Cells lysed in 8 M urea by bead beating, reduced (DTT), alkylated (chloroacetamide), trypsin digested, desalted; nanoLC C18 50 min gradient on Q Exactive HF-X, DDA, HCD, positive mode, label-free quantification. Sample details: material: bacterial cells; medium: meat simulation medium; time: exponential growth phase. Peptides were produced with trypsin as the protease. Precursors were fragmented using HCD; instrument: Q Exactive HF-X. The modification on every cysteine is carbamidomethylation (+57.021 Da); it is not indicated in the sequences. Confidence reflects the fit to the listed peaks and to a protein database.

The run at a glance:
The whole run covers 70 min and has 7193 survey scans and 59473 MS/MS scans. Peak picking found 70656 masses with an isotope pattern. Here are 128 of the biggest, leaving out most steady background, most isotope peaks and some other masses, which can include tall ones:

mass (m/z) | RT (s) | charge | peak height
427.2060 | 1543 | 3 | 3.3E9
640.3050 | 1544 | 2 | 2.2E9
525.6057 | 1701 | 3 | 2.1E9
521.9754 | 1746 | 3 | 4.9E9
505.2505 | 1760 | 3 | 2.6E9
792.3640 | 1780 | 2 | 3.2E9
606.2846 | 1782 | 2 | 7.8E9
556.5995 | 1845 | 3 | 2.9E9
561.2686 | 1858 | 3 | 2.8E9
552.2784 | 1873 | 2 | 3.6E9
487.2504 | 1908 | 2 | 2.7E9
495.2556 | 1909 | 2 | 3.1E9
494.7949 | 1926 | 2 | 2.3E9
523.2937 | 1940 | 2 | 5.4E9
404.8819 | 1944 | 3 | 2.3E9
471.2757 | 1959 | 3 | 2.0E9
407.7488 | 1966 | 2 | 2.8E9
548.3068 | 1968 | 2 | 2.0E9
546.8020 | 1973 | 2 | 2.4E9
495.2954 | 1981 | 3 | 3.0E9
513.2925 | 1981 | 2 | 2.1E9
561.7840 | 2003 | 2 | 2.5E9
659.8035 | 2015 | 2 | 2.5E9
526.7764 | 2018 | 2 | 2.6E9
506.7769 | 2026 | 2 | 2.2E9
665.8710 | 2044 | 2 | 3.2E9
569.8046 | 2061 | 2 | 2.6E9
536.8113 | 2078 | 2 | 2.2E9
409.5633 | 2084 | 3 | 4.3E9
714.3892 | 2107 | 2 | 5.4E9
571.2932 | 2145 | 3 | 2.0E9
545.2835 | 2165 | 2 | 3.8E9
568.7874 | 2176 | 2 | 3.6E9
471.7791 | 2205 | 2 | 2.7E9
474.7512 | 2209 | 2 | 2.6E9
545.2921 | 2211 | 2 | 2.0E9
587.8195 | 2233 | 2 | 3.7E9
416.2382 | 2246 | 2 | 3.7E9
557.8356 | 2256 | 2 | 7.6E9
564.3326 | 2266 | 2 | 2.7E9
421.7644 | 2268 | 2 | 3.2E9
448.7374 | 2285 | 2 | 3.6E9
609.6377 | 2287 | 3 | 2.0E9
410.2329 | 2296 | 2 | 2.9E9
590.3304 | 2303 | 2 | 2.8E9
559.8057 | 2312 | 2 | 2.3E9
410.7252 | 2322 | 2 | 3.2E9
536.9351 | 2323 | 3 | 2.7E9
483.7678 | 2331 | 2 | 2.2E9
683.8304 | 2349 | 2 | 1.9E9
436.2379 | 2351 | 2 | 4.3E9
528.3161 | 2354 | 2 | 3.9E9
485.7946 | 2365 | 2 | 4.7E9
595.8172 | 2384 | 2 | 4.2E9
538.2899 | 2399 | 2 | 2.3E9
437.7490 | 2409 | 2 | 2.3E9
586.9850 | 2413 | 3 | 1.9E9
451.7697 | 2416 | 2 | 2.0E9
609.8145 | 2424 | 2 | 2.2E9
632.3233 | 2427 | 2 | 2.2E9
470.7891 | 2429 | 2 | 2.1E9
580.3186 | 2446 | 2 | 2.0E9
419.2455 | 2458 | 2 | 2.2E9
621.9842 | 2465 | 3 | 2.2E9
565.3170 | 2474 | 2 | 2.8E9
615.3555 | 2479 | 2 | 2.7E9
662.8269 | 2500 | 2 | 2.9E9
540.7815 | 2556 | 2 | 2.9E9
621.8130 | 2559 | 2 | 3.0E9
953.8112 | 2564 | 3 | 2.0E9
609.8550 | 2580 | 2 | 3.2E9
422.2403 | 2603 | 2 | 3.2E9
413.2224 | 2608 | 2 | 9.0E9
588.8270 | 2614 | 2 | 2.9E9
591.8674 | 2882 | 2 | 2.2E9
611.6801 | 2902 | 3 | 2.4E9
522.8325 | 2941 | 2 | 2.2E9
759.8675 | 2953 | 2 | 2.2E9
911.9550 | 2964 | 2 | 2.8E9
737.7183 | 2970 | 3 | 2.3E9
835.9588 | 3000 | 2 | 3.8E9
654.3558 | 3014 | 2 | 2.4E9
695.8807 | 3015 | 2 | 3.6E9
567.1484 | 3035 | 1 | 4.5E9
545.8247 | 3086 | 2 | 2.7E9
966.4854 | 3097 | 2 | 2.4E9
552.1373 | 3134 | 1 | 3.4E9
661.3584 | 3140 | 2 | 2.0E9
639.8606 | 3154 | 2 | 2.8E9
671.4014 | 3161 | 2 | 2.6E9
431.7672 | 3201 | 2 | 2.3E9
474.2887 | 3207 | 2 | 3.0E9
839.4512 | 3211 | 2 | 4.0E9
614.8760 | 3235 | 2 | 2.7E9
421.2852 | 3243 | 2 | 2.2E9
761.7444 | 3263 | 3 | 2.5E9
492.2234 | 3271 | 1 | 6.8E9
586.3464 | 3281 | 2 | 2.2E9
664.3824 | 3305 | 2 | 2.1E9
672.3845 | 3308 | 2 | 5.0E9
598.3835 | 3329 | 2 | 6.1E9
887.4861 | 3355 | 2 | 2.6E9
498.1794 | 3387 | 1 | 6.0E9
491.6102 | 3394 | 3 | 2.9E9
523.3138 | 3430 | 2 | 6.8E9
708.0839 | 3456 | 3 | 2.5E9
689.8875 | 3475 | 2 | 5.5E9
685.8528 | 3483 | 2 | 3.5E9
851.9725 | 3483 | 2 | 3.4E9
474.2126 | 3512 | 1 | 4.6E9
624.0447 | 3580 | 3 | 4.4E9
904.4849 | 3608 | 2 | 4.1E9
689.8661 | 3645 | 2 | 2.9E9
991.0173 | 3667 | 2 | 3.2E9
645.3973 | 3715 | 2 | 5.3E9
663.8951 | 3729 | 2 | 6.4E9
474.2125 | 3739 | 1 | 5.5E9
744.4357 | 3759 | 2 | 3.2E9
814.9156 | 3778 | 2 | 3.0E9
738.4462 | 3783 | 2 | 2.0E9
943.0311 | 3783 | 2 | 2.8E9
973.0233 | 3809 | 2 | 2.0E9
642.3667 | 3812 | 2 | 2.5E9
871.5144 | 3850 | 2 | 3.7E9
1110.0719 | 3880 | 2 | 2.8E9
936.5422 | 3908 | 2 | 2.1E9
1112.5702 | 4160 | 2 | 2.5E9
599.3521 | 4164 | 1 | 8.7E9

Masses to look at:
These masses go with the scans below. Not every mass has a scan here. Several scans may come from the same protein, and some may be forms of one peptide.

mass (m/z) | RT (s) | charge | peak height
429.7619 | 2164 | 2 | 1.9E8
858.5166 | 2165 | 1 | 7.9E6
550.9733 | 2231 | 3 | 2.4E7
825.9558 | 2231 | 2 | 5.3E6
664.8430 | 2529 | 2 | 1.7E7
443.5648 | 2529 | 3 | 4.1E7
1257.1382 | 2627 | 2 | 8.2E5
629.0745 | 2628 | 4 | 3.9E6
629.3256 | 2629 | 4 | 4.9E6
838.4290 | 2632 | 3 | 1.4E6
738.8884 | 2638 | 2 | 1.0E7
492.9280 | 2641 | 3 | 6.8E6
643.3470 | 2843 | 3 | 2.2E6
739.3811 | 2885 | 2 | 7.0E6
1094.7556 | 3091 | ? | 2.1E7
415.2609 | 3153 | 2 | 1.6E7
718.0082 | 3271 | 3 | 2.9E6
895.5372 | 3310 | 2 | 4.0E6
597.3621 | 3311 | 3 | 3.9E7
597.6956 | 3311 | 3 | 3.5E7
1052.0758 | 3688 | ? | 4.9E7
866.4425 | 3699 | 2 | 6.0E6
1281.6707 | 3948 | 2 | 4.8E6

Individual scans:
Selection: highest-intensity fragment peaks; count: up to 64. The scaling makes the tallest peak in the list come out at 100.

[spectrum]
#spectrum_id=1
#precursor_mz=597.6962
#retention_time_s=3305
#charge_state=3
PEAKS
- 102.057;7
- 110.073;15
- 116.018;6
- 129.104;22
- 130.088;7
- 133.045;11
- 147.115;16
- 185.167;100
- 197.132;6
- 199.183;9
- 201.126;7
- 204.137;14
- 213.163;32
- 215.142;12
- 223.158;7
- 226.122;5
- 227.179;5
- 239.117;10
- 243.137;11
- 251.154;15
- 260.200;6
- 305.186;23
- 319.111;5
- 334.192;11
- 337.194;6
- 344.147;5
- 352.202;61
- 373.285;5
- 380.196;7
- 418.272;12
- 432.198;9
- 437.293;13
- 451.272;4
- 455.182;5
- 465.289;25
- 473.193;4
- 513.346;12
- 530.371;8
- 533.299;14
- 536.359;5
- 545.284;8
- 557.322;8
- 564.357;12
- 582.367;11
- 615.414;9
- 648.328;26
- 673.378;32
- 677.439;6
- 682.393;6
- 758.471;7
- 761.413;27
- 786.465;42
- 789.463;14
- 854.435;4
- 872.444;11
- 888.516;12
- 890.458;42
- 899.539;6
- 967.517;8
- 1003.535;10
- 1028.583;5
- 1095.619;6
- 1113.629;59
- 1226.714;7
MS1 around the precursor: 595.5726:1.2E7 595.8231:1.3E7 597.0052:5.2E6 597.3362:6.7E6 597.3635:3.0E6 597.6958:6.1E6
Candidate sequences:
#1 LVLTHLPQTGDLELLK selected as M+1 [secure]
Protein: MBL fold metallo-hydrolase (CKN69_08195, A0A2R7ZZD3)
Peak annotations: 102.057 E immonium, 110.073 H immonium, 129.104 y1-H2O, 130.088 y1-NH3, 147.115 y1, 185.167 a2, 213.163 b2, 260.200 y2, 334.192 internal-LTH-H2O, 352.202 internal-LTH, 373.285 y3, 451.272 internal-VLTH, 465.289 internal-LTHL, 536.359 a5, 557.322 y10++, 564.357 b5, 615.414 y5, 677.439 b6, 682.393 y12++, 789.463 y14++, 888.516 y8, 1095.619 y10-H2O, 1113.629 y10, 1226.714 y11

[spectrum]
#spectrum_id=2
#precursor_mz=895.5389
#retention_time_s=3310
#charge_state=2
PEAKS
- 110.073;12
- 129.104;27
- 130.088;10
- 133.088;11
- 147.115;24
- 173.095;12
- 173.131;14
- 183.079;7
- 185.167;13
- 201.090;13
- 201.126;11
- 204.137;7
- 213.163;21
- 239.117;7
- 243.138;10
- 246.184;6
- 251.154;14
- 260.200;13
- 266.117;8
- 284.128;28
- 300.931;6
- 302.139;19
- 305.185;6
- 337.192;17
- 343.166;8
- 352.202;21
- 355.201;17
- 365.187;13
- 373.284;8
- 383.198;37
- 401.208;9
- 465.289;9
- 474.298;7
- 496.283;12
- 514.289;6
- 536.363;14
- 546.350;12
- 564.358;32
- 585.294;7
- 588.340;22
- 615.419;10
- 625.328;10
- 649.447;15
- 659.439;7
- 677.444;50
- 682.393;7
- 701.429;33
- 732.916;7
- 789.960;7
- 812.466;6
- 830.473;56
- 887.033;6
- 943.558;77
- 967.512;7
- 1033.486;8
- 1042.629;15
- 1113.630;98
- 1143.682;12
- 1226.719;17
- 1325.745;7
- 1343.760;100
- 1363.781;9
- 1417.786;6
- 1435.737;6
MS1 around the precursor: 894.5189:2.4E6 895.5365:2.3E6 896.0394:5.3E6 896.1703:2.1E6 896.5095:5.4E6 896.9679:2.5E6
Candidate sequences:
#1 LVLTHLPQTGDLELLK [secure]
Protein: MBL fold metallo-hydrolase (CKN69_08195, A0A2R7ZZD3)
Peak annotations: 110.073 H immonium, 129.104 y1-H2O, 130.088 y1-NH3, 147.115 y1, 185.167 a2, 213.163 b2, 260.200 y2, 352.202 internal-LTH, 373.284 y3, 465.289 internal-LTHL, 536.363 a5, 546.350 b5-H2O, 564.358 b5, 615.419 y5, 649.447 a6, 659.439 b6-H2O, 677.444 b6, 682.393 y12++, 732.916 y13++, 830.473 y15-NH3++, 1113.630 y10, 1226.719 y11, 1363.781 y12, 1417.786 b13

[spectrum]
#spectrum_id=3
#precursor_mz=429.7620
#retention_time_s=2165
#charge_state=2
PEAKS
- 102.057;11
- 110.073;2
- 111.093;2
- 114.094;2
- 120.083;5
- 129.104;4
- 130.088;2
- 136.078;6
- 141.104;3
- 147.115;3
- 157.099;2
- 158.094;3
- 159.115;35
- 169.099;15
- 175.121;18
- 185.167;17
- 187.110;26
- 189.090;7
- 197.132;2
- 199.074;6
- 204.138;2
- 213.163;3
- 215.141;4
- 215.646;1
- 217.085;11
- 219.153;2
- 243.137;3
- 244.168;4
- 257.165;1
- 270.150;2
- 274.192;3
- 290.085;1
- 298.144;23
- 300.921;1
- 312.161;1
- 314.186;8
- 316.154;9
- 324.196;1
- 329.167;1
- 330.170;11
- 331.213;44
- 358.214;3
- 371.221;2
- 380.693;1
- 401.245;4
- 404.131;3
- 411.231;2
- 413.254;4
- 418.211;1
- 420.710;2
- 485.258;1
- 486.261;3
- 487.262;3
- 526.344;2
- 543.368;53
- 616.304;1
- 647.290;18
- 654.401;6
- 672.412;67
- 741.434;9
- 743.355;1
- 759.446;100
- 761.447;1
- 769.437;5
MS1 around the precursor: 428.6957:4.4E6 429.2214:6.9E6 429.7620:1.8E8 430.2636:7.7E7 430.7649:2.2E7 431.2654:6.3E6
Candidate sequences:
#1 VSELVGVR [secure]
Protein: Adenylosuccinate synthetase (purA, A0A2R8A4T9)
Peak annotations: 102.057 E immonium, 129.104 internal-VG-CO, 157.099 internal-VG, 158.094 y1-NH3, 159.115 a2, 169.099 b2-H2O, 175.121 y1, 185.167 internal-LV-CO, 187.110 b2, 189.090 internal-SE-CO, 199.074 internal-SE-H2O, 213.163 internal-LV, 215.141 internal-EL-CO, 215.646 y4++, 217.085 internal-SE, 243.137 internal-EL, 257.165 y2-NH3, 274.192 y2, 298.144 b3-H2O, 312.161 internal-SEL-H2O, 314.186 y3-NH3, 316.154 b3, 330.170 internal-SEL, 331.213 y3, 371.221 y7-H2O++, 411.231 b4-H2O, 413.254 y4-NH3, 526.344 y5-NH3, 543.368 y5, 654.401 y6-H2O, 672.412 y6, 741.434 y7-H2O, 759.446 y7

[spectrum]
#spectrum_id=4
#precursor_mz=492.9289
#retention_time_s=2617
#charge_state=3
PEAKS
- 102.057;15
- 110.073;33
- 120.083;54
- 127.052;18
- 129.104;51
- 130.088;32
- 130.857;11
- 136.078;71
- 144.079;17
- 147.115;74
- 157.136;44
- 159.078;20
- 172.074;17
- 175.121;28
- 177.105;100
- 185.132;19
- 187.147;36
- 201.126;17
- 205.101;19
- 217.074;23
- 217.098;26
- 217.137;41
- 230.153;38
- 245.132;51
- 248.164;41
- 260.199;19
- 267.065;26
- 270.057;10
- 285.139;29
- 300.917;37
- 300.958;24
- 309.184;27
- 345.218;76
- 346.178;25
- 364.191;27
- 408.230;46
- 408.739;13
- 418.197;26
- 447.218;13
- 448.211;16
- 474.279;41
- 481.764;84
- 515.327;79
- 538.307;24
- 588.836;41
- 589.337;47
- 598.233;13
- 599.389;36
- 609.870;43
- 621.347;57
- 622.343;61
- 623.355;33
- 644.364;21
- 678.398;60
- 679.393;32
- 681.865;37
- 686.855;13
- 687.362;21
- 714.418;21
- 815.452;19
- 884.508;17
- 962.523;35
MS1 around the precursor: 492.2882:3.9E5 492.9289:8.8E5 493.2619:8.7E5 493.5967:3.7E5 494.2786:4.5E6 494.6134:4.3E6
Candidate sequences:
#1 NGETIFHYPASLK [secure]
Protein: Adenylosuccinate synthetase (purA, A0A2R8A4T9)
Peak annotations: 102.057 E immonium, 110.073 H immonium, 120.083 F immonium, 129.104 y1-H2O, 130.088 y1-NH3, 136.078 Y immonium, 144.079 a2, 147.115 y1, 172.074 b2, 201.126 y4-NH3++, 260.199 y2, 408.230 y7++, 481.764 y8++, 515.327 y5, 538.307 y9++, 588.836 y10++, 589.337 y10++ isotope, 678.398 y6, 681.865 y12++, 815.452 y7, 962.523 y8

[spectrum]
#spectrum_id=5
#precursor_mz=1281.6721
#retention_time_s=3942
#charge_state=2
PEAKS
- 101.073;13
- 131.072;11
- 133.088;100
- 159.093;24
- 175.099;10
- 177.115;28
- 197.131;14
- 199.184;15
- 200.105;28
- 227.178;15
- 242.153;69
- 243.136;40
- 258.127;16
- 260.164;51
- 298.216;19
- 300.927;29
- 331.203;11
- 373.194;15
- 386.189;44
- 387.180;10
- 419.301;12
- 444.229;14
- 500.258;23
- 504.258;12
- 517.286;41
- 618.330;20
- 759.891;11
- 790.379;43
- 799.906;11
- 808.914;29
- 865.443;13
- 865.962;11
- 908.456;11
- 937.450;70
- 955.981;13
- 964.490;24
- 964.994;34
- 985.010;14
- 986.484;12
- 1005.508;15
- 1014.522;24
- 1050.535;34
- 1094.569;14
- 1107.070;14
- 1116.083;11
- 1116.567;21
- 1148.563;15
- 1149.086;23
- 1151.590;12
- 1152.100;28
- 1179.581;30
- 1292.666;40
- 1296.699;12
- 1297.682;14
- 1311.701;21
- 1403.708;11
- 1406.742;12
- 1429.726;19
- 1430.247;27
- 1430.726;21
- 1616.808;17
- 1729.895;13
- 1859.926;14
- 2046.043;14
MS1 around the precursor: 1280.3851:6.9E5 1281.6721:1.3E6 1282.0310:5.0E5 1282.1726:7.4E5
Candidate sequences:
#1 ISTFSVGPDRNQTNVLESVWAQI selected as M+1 [probable]
Protein: Adenylosuccinate synthetase (purA, A0A2R8A4T9)
Peak annotations: 101.073 Q immonium, 159.093 W immonium, 242.153 y2-H2O, 243.136 y2-NH3, 260.164 y2, 331.203 y3, 373.194 internal-SVW, 386.189 internal-WAQ, 444.229 internal-SVWA, 500.258 y4-NH3, 517.286 y4, 799.906 b15-H2O++, 808.914 b15++, 865.443 b16++, 964.490 b18-H2O++, 964.994 b18-NH3++, 1014.522 b19-NH3++, 1107.070 b20-H2O++, 1116.083 b20++, 1151.590 b21++, 1152.100 b21++ isotope, 1403.708 b13, 1616.808 b15, 1729.895 b16

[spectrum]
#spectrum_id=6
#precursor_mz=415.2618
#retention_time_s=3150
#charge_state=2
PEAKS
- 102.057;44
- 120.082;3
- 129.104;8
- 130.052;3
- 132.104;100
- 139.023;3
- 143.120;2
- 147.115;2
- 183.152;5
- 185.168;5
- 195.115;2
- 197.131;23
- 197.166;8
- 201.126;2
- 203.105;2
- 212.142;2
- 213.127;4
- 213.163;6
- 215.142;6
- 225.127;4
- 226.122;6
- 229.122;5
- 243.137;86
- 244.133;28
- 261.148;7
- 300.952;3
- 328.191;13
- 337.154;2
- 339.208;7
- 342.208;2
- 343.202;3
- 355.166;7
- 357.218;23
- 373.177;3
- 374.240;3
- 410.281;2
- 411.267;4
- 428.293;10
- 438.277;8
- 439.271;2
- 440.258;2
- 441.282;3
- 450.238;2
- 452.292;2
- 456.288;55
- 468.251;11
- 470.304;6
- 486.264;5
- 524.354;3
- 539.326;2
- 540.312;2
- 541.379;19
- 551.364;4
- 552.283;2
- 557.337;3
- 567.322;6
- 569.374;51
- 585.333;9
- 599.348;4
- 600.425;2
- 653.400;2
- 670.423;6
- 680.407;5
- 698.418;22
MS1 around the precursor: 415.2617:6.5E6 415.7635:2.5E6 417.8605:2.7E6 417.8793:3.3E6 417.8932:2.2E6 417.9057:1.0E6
Candidate sequences:
#1 KDLVIEL [favoured]
Protein: MBL fold metallo-hydrolase (CKN69_08195, A0A2R7ZZD3), if the peptide is right
Peak annotations: 102.057 E immonium, 132.104 y1, 185.168 internal-LV-CO, 201.126 internal-DL-CO, 213.163 internal-LV, 226.122 b2-H2O, 229.122 internal-DL, 243.137 y2-H2O, 244.133 b2, 261.148 y2, 328.191 internal-DLV, 339.208 b3-H2O, 342.208 internal-VIE, 357.218 b3, 428.293 a4, 438.277 b4-H2O, 456.288 b4, 541.379 a5, 551.364 b5-H2O, 569.374 b5, 670.423 a6, 680.407 b6-H2O, 698.418 b6

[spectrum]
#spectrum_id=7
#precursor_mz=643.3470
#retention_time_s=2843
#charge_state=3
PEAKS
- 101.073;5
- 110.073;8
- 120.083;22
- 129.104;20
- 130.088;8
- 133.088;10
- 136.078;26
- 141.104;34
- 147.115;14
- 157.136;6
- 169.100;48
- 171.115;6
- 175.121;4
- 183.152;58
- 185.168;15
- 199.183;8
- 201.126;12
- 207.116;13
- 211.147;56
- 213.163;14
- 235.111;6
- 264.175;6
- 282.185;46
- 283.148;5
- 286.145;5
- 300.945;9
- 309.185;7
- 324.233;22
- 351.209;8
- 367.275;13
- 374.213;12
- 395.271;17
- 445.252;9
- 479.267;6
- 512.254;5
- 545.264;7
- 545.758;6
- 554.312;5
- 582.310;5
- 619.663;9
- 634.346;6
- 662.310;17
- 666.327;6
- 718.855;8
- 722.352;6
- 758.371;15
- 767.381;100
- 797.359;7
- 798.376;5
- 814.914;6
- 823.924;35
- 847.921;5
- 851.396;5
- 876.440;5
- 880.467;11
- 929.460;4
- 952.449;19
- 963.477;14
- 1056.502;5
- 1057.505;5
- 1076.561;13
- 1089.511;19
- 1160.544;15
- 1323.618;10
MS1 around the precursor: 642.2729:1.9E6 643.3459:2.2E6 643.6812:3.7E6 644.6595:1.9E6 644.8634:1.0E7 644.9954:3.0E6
Candidate sequences:
#1 APILPIYAHTENEQGFK [secure]
Protein: MBL fold metallo-hydrolase (CKN69_08195, A0A2R7ZZD3)
Peak annotations: 101.073 Q immonium, 110.073 H immonium, 120.083 F immonium, 129.104 y1-H2O, 130.088 y1-NH3, 136.078 Y immonium, 141.104 a2, 147.115 y1, 169.100 b2, 183.152 internal-PI-CO, 207.116 internal-YA-CO, 211.147 internal-PI, 235.111 internal-YA, 264.175 b3-H2O, 282.185 b3, 324.233 internal-PIL, 351.209 y3, 367.275 a4, 374.213 internal-PIY, 395.271 b4, 445.252 internal-PIYA, 479.267 y4, 545.264 y9++, 582.310 internal-PIYAH, 619.663 y16+++, 662.310 y11++, 718.855 y12++, 722.352 y6, 758.371 y13-H2O++, 767.381 y13++, 814.914 y14-H2O++, 823.924 y14++, 851.396 y7, 880.467 y15++, 952.449 y8, 1089.511 y9, 1160.544 y10, 1323.618 y11

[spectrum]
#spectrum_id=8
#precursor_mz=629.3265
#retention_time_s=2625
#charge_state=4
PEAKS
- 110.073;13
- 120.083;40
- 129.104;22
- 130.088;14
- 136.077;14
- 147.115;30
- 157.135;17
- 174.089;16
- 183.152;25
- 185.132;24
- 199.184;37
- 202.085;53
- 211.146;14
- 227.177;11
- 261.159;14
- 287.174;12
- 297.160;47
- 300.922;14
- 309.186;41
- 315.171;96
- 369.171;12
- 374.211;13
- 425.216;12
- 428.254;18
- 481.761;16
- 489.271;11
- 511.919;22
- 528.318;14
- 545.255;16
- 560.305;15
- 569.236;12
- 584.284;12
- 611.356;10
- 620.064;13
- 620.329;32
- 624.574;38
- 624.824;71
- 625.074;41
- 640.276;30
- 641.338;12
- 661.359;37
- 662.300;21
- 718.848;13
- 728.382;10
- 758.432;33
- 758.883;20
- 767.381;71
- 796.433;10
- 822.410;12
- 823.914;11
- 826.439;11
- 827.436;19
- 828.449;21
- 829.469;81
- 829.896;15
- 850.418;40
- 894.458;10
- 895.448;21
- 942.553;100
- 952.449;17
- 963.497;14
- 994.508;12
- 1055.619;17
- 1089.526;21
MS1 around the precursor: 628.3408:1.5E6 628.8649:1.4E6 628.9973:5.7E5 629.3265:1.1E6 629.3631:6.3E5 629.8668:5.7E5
Candidate sequences:
#1 QGEDRAPILPIYAHTENEQGFK selected as M+1 [probable]
Protein: MBL fold metallo-hydrolase (CKN69_08195, A0A2R7ZZD3)
Peak annotations: 110.073 H immonium, 120.083 F immonium, 129.104 y1-H2O, 130.088 y1-NH3, 136.077 Y immonium, 147.115 y1, 369.171 b7-NH3++, 374.211 internal-PIY, 425.216 b8-H2O++, 481.761 b9-H2O++, 511.919 y13+++, 545.255 y9++, 569.236 b5-NH3, 624.574 precursor-H2O++++, 624.824 precursor-NH3++++, 625.074 precursor-NH3++++ isotope, 640.276 b6-NH3, 662.300 y11++, 718.848 y12++, 767.381 y13++, 823.914 y14++, 850.418 b8-NH3, 952.449 y8, 963.497 b9-NH3

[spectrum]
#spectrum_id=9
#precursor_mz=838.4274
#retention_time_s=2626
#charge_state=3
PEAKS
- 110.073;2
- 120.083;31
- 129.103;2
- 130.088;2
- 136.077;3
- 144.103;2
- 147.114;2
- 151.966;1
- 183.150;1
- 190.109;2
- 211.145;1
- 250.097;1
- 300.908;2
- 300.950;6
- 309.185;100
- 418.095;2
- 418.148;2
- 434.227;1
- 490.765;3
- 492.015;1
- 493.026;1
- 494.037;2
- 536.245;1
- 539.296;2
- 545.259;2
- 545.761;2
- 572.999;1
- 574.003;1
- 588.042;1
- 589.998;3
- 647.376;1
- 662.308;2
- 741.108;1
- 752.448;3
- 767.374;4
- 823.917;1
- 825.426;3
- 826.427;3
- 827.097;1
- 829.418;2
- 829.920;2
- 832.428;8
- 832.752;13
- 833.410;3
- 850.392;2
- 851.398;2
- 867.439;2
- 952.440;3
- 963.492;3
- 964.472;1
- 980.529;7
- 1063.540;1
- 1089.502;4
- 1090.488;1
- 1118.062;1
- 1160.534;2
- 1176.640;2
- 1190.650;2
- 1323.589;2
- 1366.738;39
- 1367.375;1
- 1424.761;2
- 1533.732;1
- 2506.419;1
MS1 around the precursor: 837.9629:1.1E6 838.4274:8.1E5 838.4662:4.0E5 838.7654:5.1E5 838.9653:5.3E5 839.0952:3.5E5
Against scan 7, this peptide measures about 585.24 Da heavier. The peaks in common include scan 7's y8, y9, y9++, y10, y11, y11++, y13++ and y14++. Shifted by that mass: that scan's b3 to 867.439 (b8 here), b4 to 980.529 (b9 here).
Candidate sequences:
#1 QGEDRAPILPIYAHTENEQGFK [probable]
Protein: MBL fold metallo-hydrolase (CKN69_08195, A0A2R7ZZD3)
Peak annotations: 110.073 H immonium, 120.083 F immonium, 129.103 y1-H2O, 130.088 y1-NH3, 136.077 Y immonium, 147.114 y1, 434.227 b8++, 490.765 b9++, 536.245 y9-H2O++, 539.296 b10++, 545.259 y9++, 545.761 y9++ isotope, 662.308 y11++, 767.374 y13++, 823.917 y14++, 832.428 precursor-H2O+++, 832.752 precursor-NH3+++, 850.392 b8-NH3, 851.398 y7, 867.439 b8, 952.440 y8, 963.492 b9-NH3, 980.529 b9, 1089.502 y9, 1160.534 y10, 1190.650 b11, 1323.589 y11, 1424.761 b13, 1533.732 y13

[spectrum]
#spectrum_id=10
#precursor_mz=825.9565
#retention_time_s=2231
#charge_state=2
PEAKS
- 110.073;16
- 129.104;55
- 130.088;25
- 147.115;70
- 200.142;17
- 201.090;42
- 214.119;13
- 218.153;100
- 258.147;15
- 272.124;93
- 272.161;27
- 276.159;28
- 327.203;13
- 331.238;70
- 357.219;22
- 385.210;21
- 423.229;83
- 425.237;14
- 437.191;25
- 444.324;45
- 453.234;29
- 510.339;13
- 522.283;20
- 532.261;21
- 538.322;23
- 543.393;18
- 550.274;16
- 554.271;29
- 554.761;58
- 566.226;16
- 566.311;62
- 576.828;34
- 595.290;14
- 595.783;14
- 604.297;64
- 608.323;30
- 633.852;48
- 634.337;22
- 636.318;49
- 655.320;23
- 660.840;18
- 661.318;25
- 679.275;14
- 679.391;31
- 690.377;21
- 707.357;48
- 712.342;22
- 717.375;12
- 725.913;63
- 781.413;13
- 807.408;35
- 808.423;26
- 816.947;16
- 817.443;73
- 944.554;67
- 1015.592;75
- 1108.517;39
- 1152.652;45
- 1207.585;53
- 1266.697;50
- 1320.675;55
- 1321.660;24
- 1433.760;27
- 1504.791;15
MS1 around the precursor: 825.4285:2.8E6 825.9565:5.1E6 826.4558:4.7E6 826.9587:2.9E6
Candidate sequences:
#1 AEAINHAGNTEVLLAK [secure]
Protein: MBL fold metallo-hydrolase (CKN69_08195, A0A2R7ZZD3)
Peak annotations: 110.073 H immonium, 129.104 y1-H2O, 130.088 y1-NH3, 147.115 y1, 200.142 y2-H2O, 201.090 b2, 218.153 y2, 272.124 b3, 331.238 y3, 357.219 a4, 385.210 b4, 444.324 y4, 543.393 y5, 554.761 b11++, 576.828 y11++, 595.290 b12-H2O++, 595.783 b12-NH3++, 604.297 b12++, 608.323 a6, 633.852 y12++, 636.318 b6, 660.840 b13++, 707.357 b7, 725.913 y14++, 816.947 precursor-H2O++, 817.443 precursor-NH3++, 944.554 y9, 1015.592 y10, 1108.517 b11, 1152.652 y11, 1207.585 b12, 1266.697 y12, 1320.675 b13, 1433.760 b14, 1504.791 b15

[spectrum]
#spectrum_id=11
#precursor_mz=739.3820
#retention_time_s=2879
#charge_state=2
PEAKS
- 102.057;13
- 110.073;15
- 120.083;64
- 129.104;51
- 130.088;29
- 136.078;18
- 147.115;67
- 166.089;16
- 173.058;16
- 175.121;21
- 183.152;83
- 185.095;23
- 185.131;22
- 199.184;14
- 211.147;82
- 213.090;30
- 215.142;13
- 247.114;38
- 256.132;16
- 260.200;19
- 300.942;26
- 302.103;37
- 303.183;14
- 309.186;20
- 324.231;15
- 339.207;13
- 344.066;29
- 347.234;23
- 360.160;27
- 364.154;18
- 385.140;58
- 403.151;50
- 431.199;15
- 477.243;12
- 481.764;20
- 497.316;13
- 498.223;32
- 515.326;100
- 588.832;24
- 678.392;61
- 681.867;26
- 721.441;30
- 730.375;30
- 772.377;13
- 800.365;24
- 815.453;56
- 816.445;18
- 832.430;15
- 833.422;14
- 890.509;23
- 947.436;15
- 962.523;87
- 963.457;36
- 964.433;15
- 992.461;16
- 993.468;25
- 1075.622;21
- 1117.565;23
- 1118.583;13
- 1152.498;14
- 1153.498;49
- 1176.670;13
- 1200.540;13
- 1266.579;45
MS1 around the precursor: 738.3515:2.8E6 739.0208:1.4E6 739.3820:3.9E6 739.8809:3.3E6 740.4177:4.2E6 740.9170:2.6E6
Compared with scan 4, this peptide measures about 0.98 Da heavier. Shared peaks include scan 4's y2, y5, y6, y7, y8, y8++, y10++ and y12++. Shifted by that mass: that scan's b2 to 173.058.
Candidate sequences:
#1 N[Deamidated]GETIFHYPASLK [secure]
Protein: Adenylosuccinate synthetase (purA, A0A2R8A4T9)
Peak annotations: 102.057 E immonium, 110.073 H immonium, 120.083 F immonium, 129.104 y1-H2O, 130.088 y1-NH3, 136.078 Y immonium, 147.115 y1, 173.058 b2, 215.142 internal-TI, 256.132 internal-PAS, 260.200 y2, 302.103 b3, 347.234 y3, 385.140 b4-H2O, 403.151 b4, 481.764 y8++, 497.316 y5-H2O, 498.223 b5-H2O, 515.326 y5, 588.832 y10++, 678.392 y6, 681.867 y12++, 730.375 precursor-H2O++, 772.377 a7, 800.365 b7, 815.453 y7, 962.523 y8, 1200.540 b11-H2O

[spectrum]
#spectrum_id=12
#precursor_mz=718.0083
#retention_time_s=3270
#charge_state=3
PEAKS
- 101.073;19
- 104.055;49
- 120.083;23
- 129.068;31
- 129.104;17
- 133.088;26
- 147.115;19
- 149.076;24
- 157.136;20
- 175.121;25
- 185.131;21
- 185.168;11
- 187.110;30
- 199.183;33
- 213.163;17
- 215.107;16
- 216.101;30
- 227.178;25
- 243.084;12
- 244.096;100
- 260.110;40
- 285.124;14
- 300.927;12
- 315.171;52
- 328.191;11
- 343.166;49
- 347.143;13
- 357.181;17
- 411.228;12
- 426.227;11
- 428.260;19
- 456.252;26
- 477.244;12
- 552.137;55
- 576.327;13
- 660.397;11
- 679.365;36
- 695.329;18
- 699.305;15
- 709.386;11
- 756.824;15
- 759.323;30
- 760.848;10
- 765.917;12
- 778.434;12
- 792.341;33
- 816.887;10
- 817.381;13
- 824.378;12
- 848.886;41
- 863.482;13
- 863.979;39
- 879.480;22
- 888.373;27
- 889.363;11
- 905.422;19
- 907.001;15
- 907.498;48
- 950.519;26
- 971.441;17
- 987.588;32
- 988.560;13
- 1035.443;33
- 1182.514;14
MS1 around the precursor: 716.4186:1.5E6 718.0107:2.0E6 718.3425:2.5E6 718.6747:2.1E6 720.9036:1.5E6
Candidate sequences:
#1 GADVLLADTNFFEGM[Oxidation]ENHR [secure]
Protein: MBL fold metallo-hydrolase (CKN69_08195, A0A2R7ZZD3)
Peak annotations: 101.073 a2, 104.055 M immonium, 120.083 F immonium, 129.068 b2, 175.121 y1, 216.101 a3, 244.096 b3, 315.171 a4, 328.191 internal-DVL, 343.166 b4, 426.227 y3, 456.252 b5, 695.329 y6-CH4SO, 699.305 y11++, 756.824 y12++, 759.323 y6, 792.341 y13++, 816.887 y14-CH4SO++, 824.378 y7-CH4SO, 848.886 y14++, 888.373 y7, 905.422 y15++, 971.441 y8-CH4SO, 1035.443 y8, 1182.514 y9
Likely also present: ALADRFPNMSVATVYNNLR [z=3] - 185.131 b2, 679.365 y5, 778.434 y6, 879.480 y7, 950.519 y8

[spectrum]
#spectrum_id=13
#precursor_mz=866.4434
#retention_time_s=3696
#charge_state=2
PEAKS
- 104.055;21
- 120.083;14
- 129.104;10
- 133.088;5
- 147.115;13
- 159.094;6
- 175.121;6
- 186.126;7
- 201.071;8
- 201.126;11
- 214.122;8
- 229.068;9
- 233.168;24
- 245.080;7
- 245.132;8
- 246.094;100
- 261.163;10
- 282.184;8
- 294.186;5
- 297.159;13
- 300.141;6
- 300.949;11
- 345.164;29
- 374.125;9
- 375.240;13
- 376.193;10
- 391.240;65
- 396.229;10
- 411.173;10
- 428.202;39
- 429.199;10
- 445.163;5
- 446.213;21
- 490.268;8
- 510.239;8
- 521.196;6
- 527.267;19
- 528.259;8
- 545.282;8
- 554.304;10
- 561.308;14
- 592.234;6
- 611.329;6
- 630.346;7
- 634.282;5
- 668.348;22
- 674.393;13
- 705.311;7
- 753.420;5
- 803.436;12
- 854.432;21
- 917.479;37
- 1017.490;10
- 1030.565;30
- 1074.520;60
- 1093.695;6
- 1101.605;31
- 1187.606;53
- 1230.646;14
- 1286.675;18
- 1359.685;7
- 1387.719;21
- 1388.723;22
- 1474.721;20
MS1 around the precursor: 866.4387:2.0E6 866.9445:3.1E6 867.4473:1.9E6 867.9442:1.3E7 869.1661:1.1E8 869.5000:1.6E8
Candidate sequences:
#1 MNVTVLGYWGGYPFK [secure]
Protein: MBL fold metallo-hydrolase (CKN69_08195, A0A2R7ZZD3)
Peak annotations: 104.055 M immonium, 120.083 F immonium, 129.104 y1-H2O, 147.115 y1, 159.094 W immonium, 186.126 internal-NV-CO, 201.126 internal-VT, 214.122 internal-NV, 229.068 b2-NH3, 245.132 internal-PF, 246.094 b2, 294.186 y2, 345.164 b3, 391.240 y3, 428.202 b4-H2O, 446.213 b4, 527.267 b5-H2O, 528.259 b5-NH3, 545.282 b5, 554.304 y4, 611.329 y5, 668.348 y6, 854.432 y7, 1017.490 y8, 1074.520 y9, 1187.606 y10, 1286.675 y11, 1387.719 y12, 1388.723 y12 isotope

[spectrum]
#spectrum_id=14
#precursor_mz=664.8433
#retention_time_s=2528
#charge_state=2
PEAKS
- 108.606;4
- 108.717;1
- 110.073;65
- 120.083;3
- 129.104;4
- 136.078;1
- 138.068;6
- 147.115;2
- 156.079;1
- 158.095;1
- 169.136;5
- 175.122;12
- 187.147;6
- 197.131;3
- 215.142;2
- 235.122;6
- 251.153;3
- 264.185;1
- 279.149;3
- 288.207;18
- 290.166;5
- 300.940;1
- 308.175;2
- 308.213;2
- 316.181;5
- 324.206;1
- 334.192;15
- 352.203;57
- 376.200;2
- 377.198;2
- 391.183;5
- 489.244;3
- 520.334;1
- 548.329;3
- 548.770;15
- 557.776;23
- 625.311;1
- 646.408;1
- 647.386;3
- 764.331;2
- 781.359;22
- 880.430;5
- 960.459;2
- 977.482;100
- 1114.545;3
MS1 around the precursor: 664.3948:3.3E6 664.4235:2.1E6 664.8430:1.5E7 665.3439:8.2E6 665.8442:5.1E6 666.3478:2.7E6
Candidate sequences:
#1 TLHPVPCFAMR [secure]
Protein: MBL fold metallo-hydrolase (CKN69_08195, A0A2R7ZZD3)
Peak annotations: 110.073 H immonium, 120.083 F immonium, 158.095 y1-NH3, 175.122 y1, 187.147 a2, 197.131 b2-H2O, 215.142 b2, 235.122 internal-HP, 251.153 internal-LH, 324.206 a3, 334.192 b3-H2O, 352.203 b3, 377.198 y3, 391.183 y6++, 489.244 y8++, 520.334 a5, 548.329 b5, 557.776 y9++, 764.331 y6-NH3, 781.359 y6, 880.430 y7, 960.459 y8-NH3, 977.482 y8, 1114.545 y9

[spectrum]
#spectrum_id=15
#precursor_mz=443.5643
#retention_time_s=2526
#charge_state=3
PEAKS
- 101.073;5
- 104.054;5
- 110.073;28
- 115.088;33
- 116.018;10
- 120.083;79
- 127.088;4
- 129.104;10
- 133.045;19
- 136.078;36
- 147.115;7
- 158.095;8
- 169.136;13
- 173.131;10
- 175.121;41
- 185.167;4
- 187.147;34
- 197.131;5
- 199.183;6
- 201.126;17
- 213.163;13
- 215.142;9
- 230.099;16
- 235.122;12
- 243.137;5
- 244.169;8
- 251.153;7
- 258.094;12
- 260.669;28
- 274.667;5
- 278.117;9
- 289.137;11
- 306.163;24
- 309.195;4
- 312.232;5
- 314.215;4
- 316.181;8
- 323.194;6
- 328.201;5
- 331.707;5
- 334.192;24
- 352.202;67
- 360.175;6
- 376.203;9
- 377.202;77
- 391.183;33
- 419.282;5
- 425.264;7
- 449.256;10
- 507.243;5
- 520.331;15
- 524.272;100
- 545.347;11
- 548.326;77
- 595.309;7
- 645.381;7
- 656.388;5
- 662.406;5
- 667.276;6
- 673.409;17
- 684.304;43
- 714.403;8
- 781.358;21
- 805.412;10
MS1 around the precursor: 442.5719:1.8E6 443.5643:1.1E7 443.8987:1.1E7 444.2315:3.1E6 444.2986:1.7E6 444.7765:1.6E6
The same neutral mass as scan 14, in a different charge state and at about the same time. The peaks in common include scan 14's b2, b3, b5, y1, y3, y6 and y6++.
Candidate sequences:
#1 TLHPVPCFAMR [secure]
Protein: MBL fold metallo-hydrolase (CKN69_08195, A0A2R7ZZD3)
Peak annotations: 104.054 M immonium, 110.073 H immonium, 120.083 F immonium, 133.045 C(cam) immonium, 158.095 y1-NH3, 175.121 y1, 187.147 a2, 197.131 b2-H2O, 215.142 b2, 230.099 internal-PC-CO, 235.122 internal-HP, 251.153 internal-LH, 258.094 internal-PC, 274.667 b5++, 289.137 y2-NH3, 306.163 y2, 323.194 b6++, 334.192 b3-H2O, 352.202 b3, 360.175 y3-NH3, 377.202 y3, 391.183 y6++, 449.256 b4, 507.243 y4-NH3, 520.331 a5, 524.272 y4, 548.326 b5, 645.381 b6, 667.276 y5-NH3, 684.304 y5, 781.358 y6, 805.412 b7

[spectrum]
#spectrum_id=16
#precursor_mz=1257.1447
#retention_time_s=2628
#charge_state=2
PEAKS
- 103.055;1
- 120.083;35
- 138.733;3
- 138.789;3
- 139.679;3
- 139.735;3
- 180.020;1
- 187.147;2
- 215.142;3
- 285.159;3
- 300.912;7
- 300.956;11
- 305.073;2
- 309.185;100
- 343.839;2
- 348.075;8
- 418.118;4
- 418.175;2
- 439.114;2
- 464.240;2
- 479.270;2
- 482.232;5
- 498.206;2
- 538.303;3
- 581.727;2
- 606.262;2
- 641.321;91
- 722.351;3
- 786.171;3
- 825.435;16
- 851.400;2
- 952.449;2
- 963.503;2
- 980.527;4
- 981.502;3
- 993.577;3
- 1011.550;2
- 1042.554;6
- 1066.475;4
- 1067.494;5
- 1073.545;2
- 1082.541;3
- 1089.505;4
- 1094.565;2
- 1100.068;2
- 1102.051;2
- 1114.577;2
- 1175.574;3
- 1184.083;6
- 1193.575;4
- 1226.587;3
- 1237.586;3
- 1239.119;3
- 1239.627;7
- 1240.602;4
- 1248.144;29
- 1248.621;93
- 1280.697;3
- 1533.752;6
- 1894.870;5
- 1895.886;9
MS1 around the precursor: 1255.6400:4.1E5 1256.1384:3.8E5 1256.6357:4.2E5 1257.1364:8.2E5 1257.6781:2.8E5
The same neutral mass as scan 9, at another charge and at about the same time. The peaks in common include scan 9's b9, y7, y8, y9 and y13.
Candidate sequences:
#1 QGEDRAPILPIYAHTENEQGFK [probable]
Protein: MBL fold metallo-hydrolase (CKN69_08195, A0A2R7ZZD3)
Peak annotations: 120.083 F immonium, 479.270 y4, 722.351 y6, 851.400 y7, 952.449 y8, 963.503 b9-NH3, 980.527 b9, 1042.554 y18++, 1089.505 y9, 1100.068 y19++, 1102.051 b20-NH3++, 1175.574 b21-NH3++, 1184.083 b21++, 1248.144 precursor-H2O++, 1248.621 precursor-NH3++, 1533.752 y13

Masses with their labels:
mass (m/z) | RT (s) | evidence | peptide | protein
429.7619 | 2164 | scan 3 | VSELVGVR | purA
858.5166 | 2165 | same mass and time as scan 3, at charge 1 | VSELVGVR | purA
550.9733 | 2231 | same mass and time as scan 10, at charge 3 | AEAINHAGNTEVLLAK | MBL fold metallo-hydrolase (A0A2R7ZZD3)
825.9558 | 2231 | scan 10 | AEAINHAGNTEVLLAK | MBL fold metallo-hydrolase (A0A2R7ZZD3)
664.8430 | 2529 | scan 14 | TLHPVPCFAMR | MBL fold metallo-hydrolase (A0A2R7ZZD3)
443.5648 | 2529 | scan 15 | TLHPVPCFAMR | MBL fold metallo-hydrolase (A0A2R7ZZD3)
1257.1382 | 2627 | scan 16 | QGEDRAPILPIYAHTENEQGFK | MBL fold metallo-hydrolase (A0A2R7ZZD3)
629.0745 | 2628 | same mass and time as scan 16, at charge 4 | QGEDRAPILPIYAHTENEQGFK | MBL fold metallo-hydrolase (A0A2R7ZZD3)
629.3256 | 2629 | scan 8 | QGEDRAPILPIYAHTENEQGFK selected as M+1 | MBL fold metallo-hydrolase (A0A2R7ZZD3)
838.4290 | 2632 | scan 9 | QGEDRAPILPIYAHTENEQGFK | MBL fold metallo-hydrolase (A0A2R7ZZD3)
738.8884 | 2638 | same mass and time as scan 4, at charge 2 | NGETIFHYPASLK | purA
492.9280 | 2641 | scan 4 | NGETIFHYPASLK | purA
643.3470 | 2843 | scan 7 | APILPIYAHTENEQGFK | MBL fold metallo-hydrolase (A0A2R7ZZD3)
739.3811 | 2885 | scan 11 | N[Deamidated]GETIFHYPASLK | purA
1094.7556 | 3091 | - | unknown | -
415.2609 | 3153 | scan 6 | KDLVIEL (uncertain) | MBL fold metallo-hydrolase (A0A2R7ZZD3), if the peptide is right
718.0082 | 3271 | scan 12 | GADVLLADTNFFEGM[Oxidation]ENHR | MBL fold metallo-hydrolase (A0A2R7ZZD3)
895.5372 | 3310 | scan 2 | LVLTHLPQTGDLELLK | MBL fold metallo-hydrolase (A0A2R7ZZD3)
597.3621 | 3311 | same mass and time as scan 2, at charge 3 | LVLTHLPQTGDLELLK | MBL fold metallo-hydrolase (A0A2R7ZZD3)
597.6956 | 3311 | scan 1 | LVLTHLPQTGDLELLK selected as M+1 | MBL fold metallo-hydrolase (A0A2R7ZZD3)
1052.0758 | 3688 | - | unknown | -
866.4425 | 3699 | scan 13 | MNVTVLGYWGGYPFK | MBL fold metallo-hydrolase (A0A2R7ZZD3)
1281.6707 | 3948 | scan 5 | ISTFSVGPDRNQTNVLESVWAQI selected as M+1 | purA

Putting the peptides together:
- Scans 1, 2, 7, 8, 9, 10, 12, 13, 14, 15 and 16: 7 peptides of MBL fold metallo-hydrolase (CKN69_08195, A0A2R7ZZD3). These scans cover residues 1-15, 82-103, 134-144, 172-190 and 210-241 of its 248 residues. Scan 6 may belong here too.
- Scans 3, 4, 5 and 11: 3 peptides of Adenylosuccinate synthetase (purA, A0A2R8A4T9). These scans cover residues 349-361 and 400-430 of its 430 residues.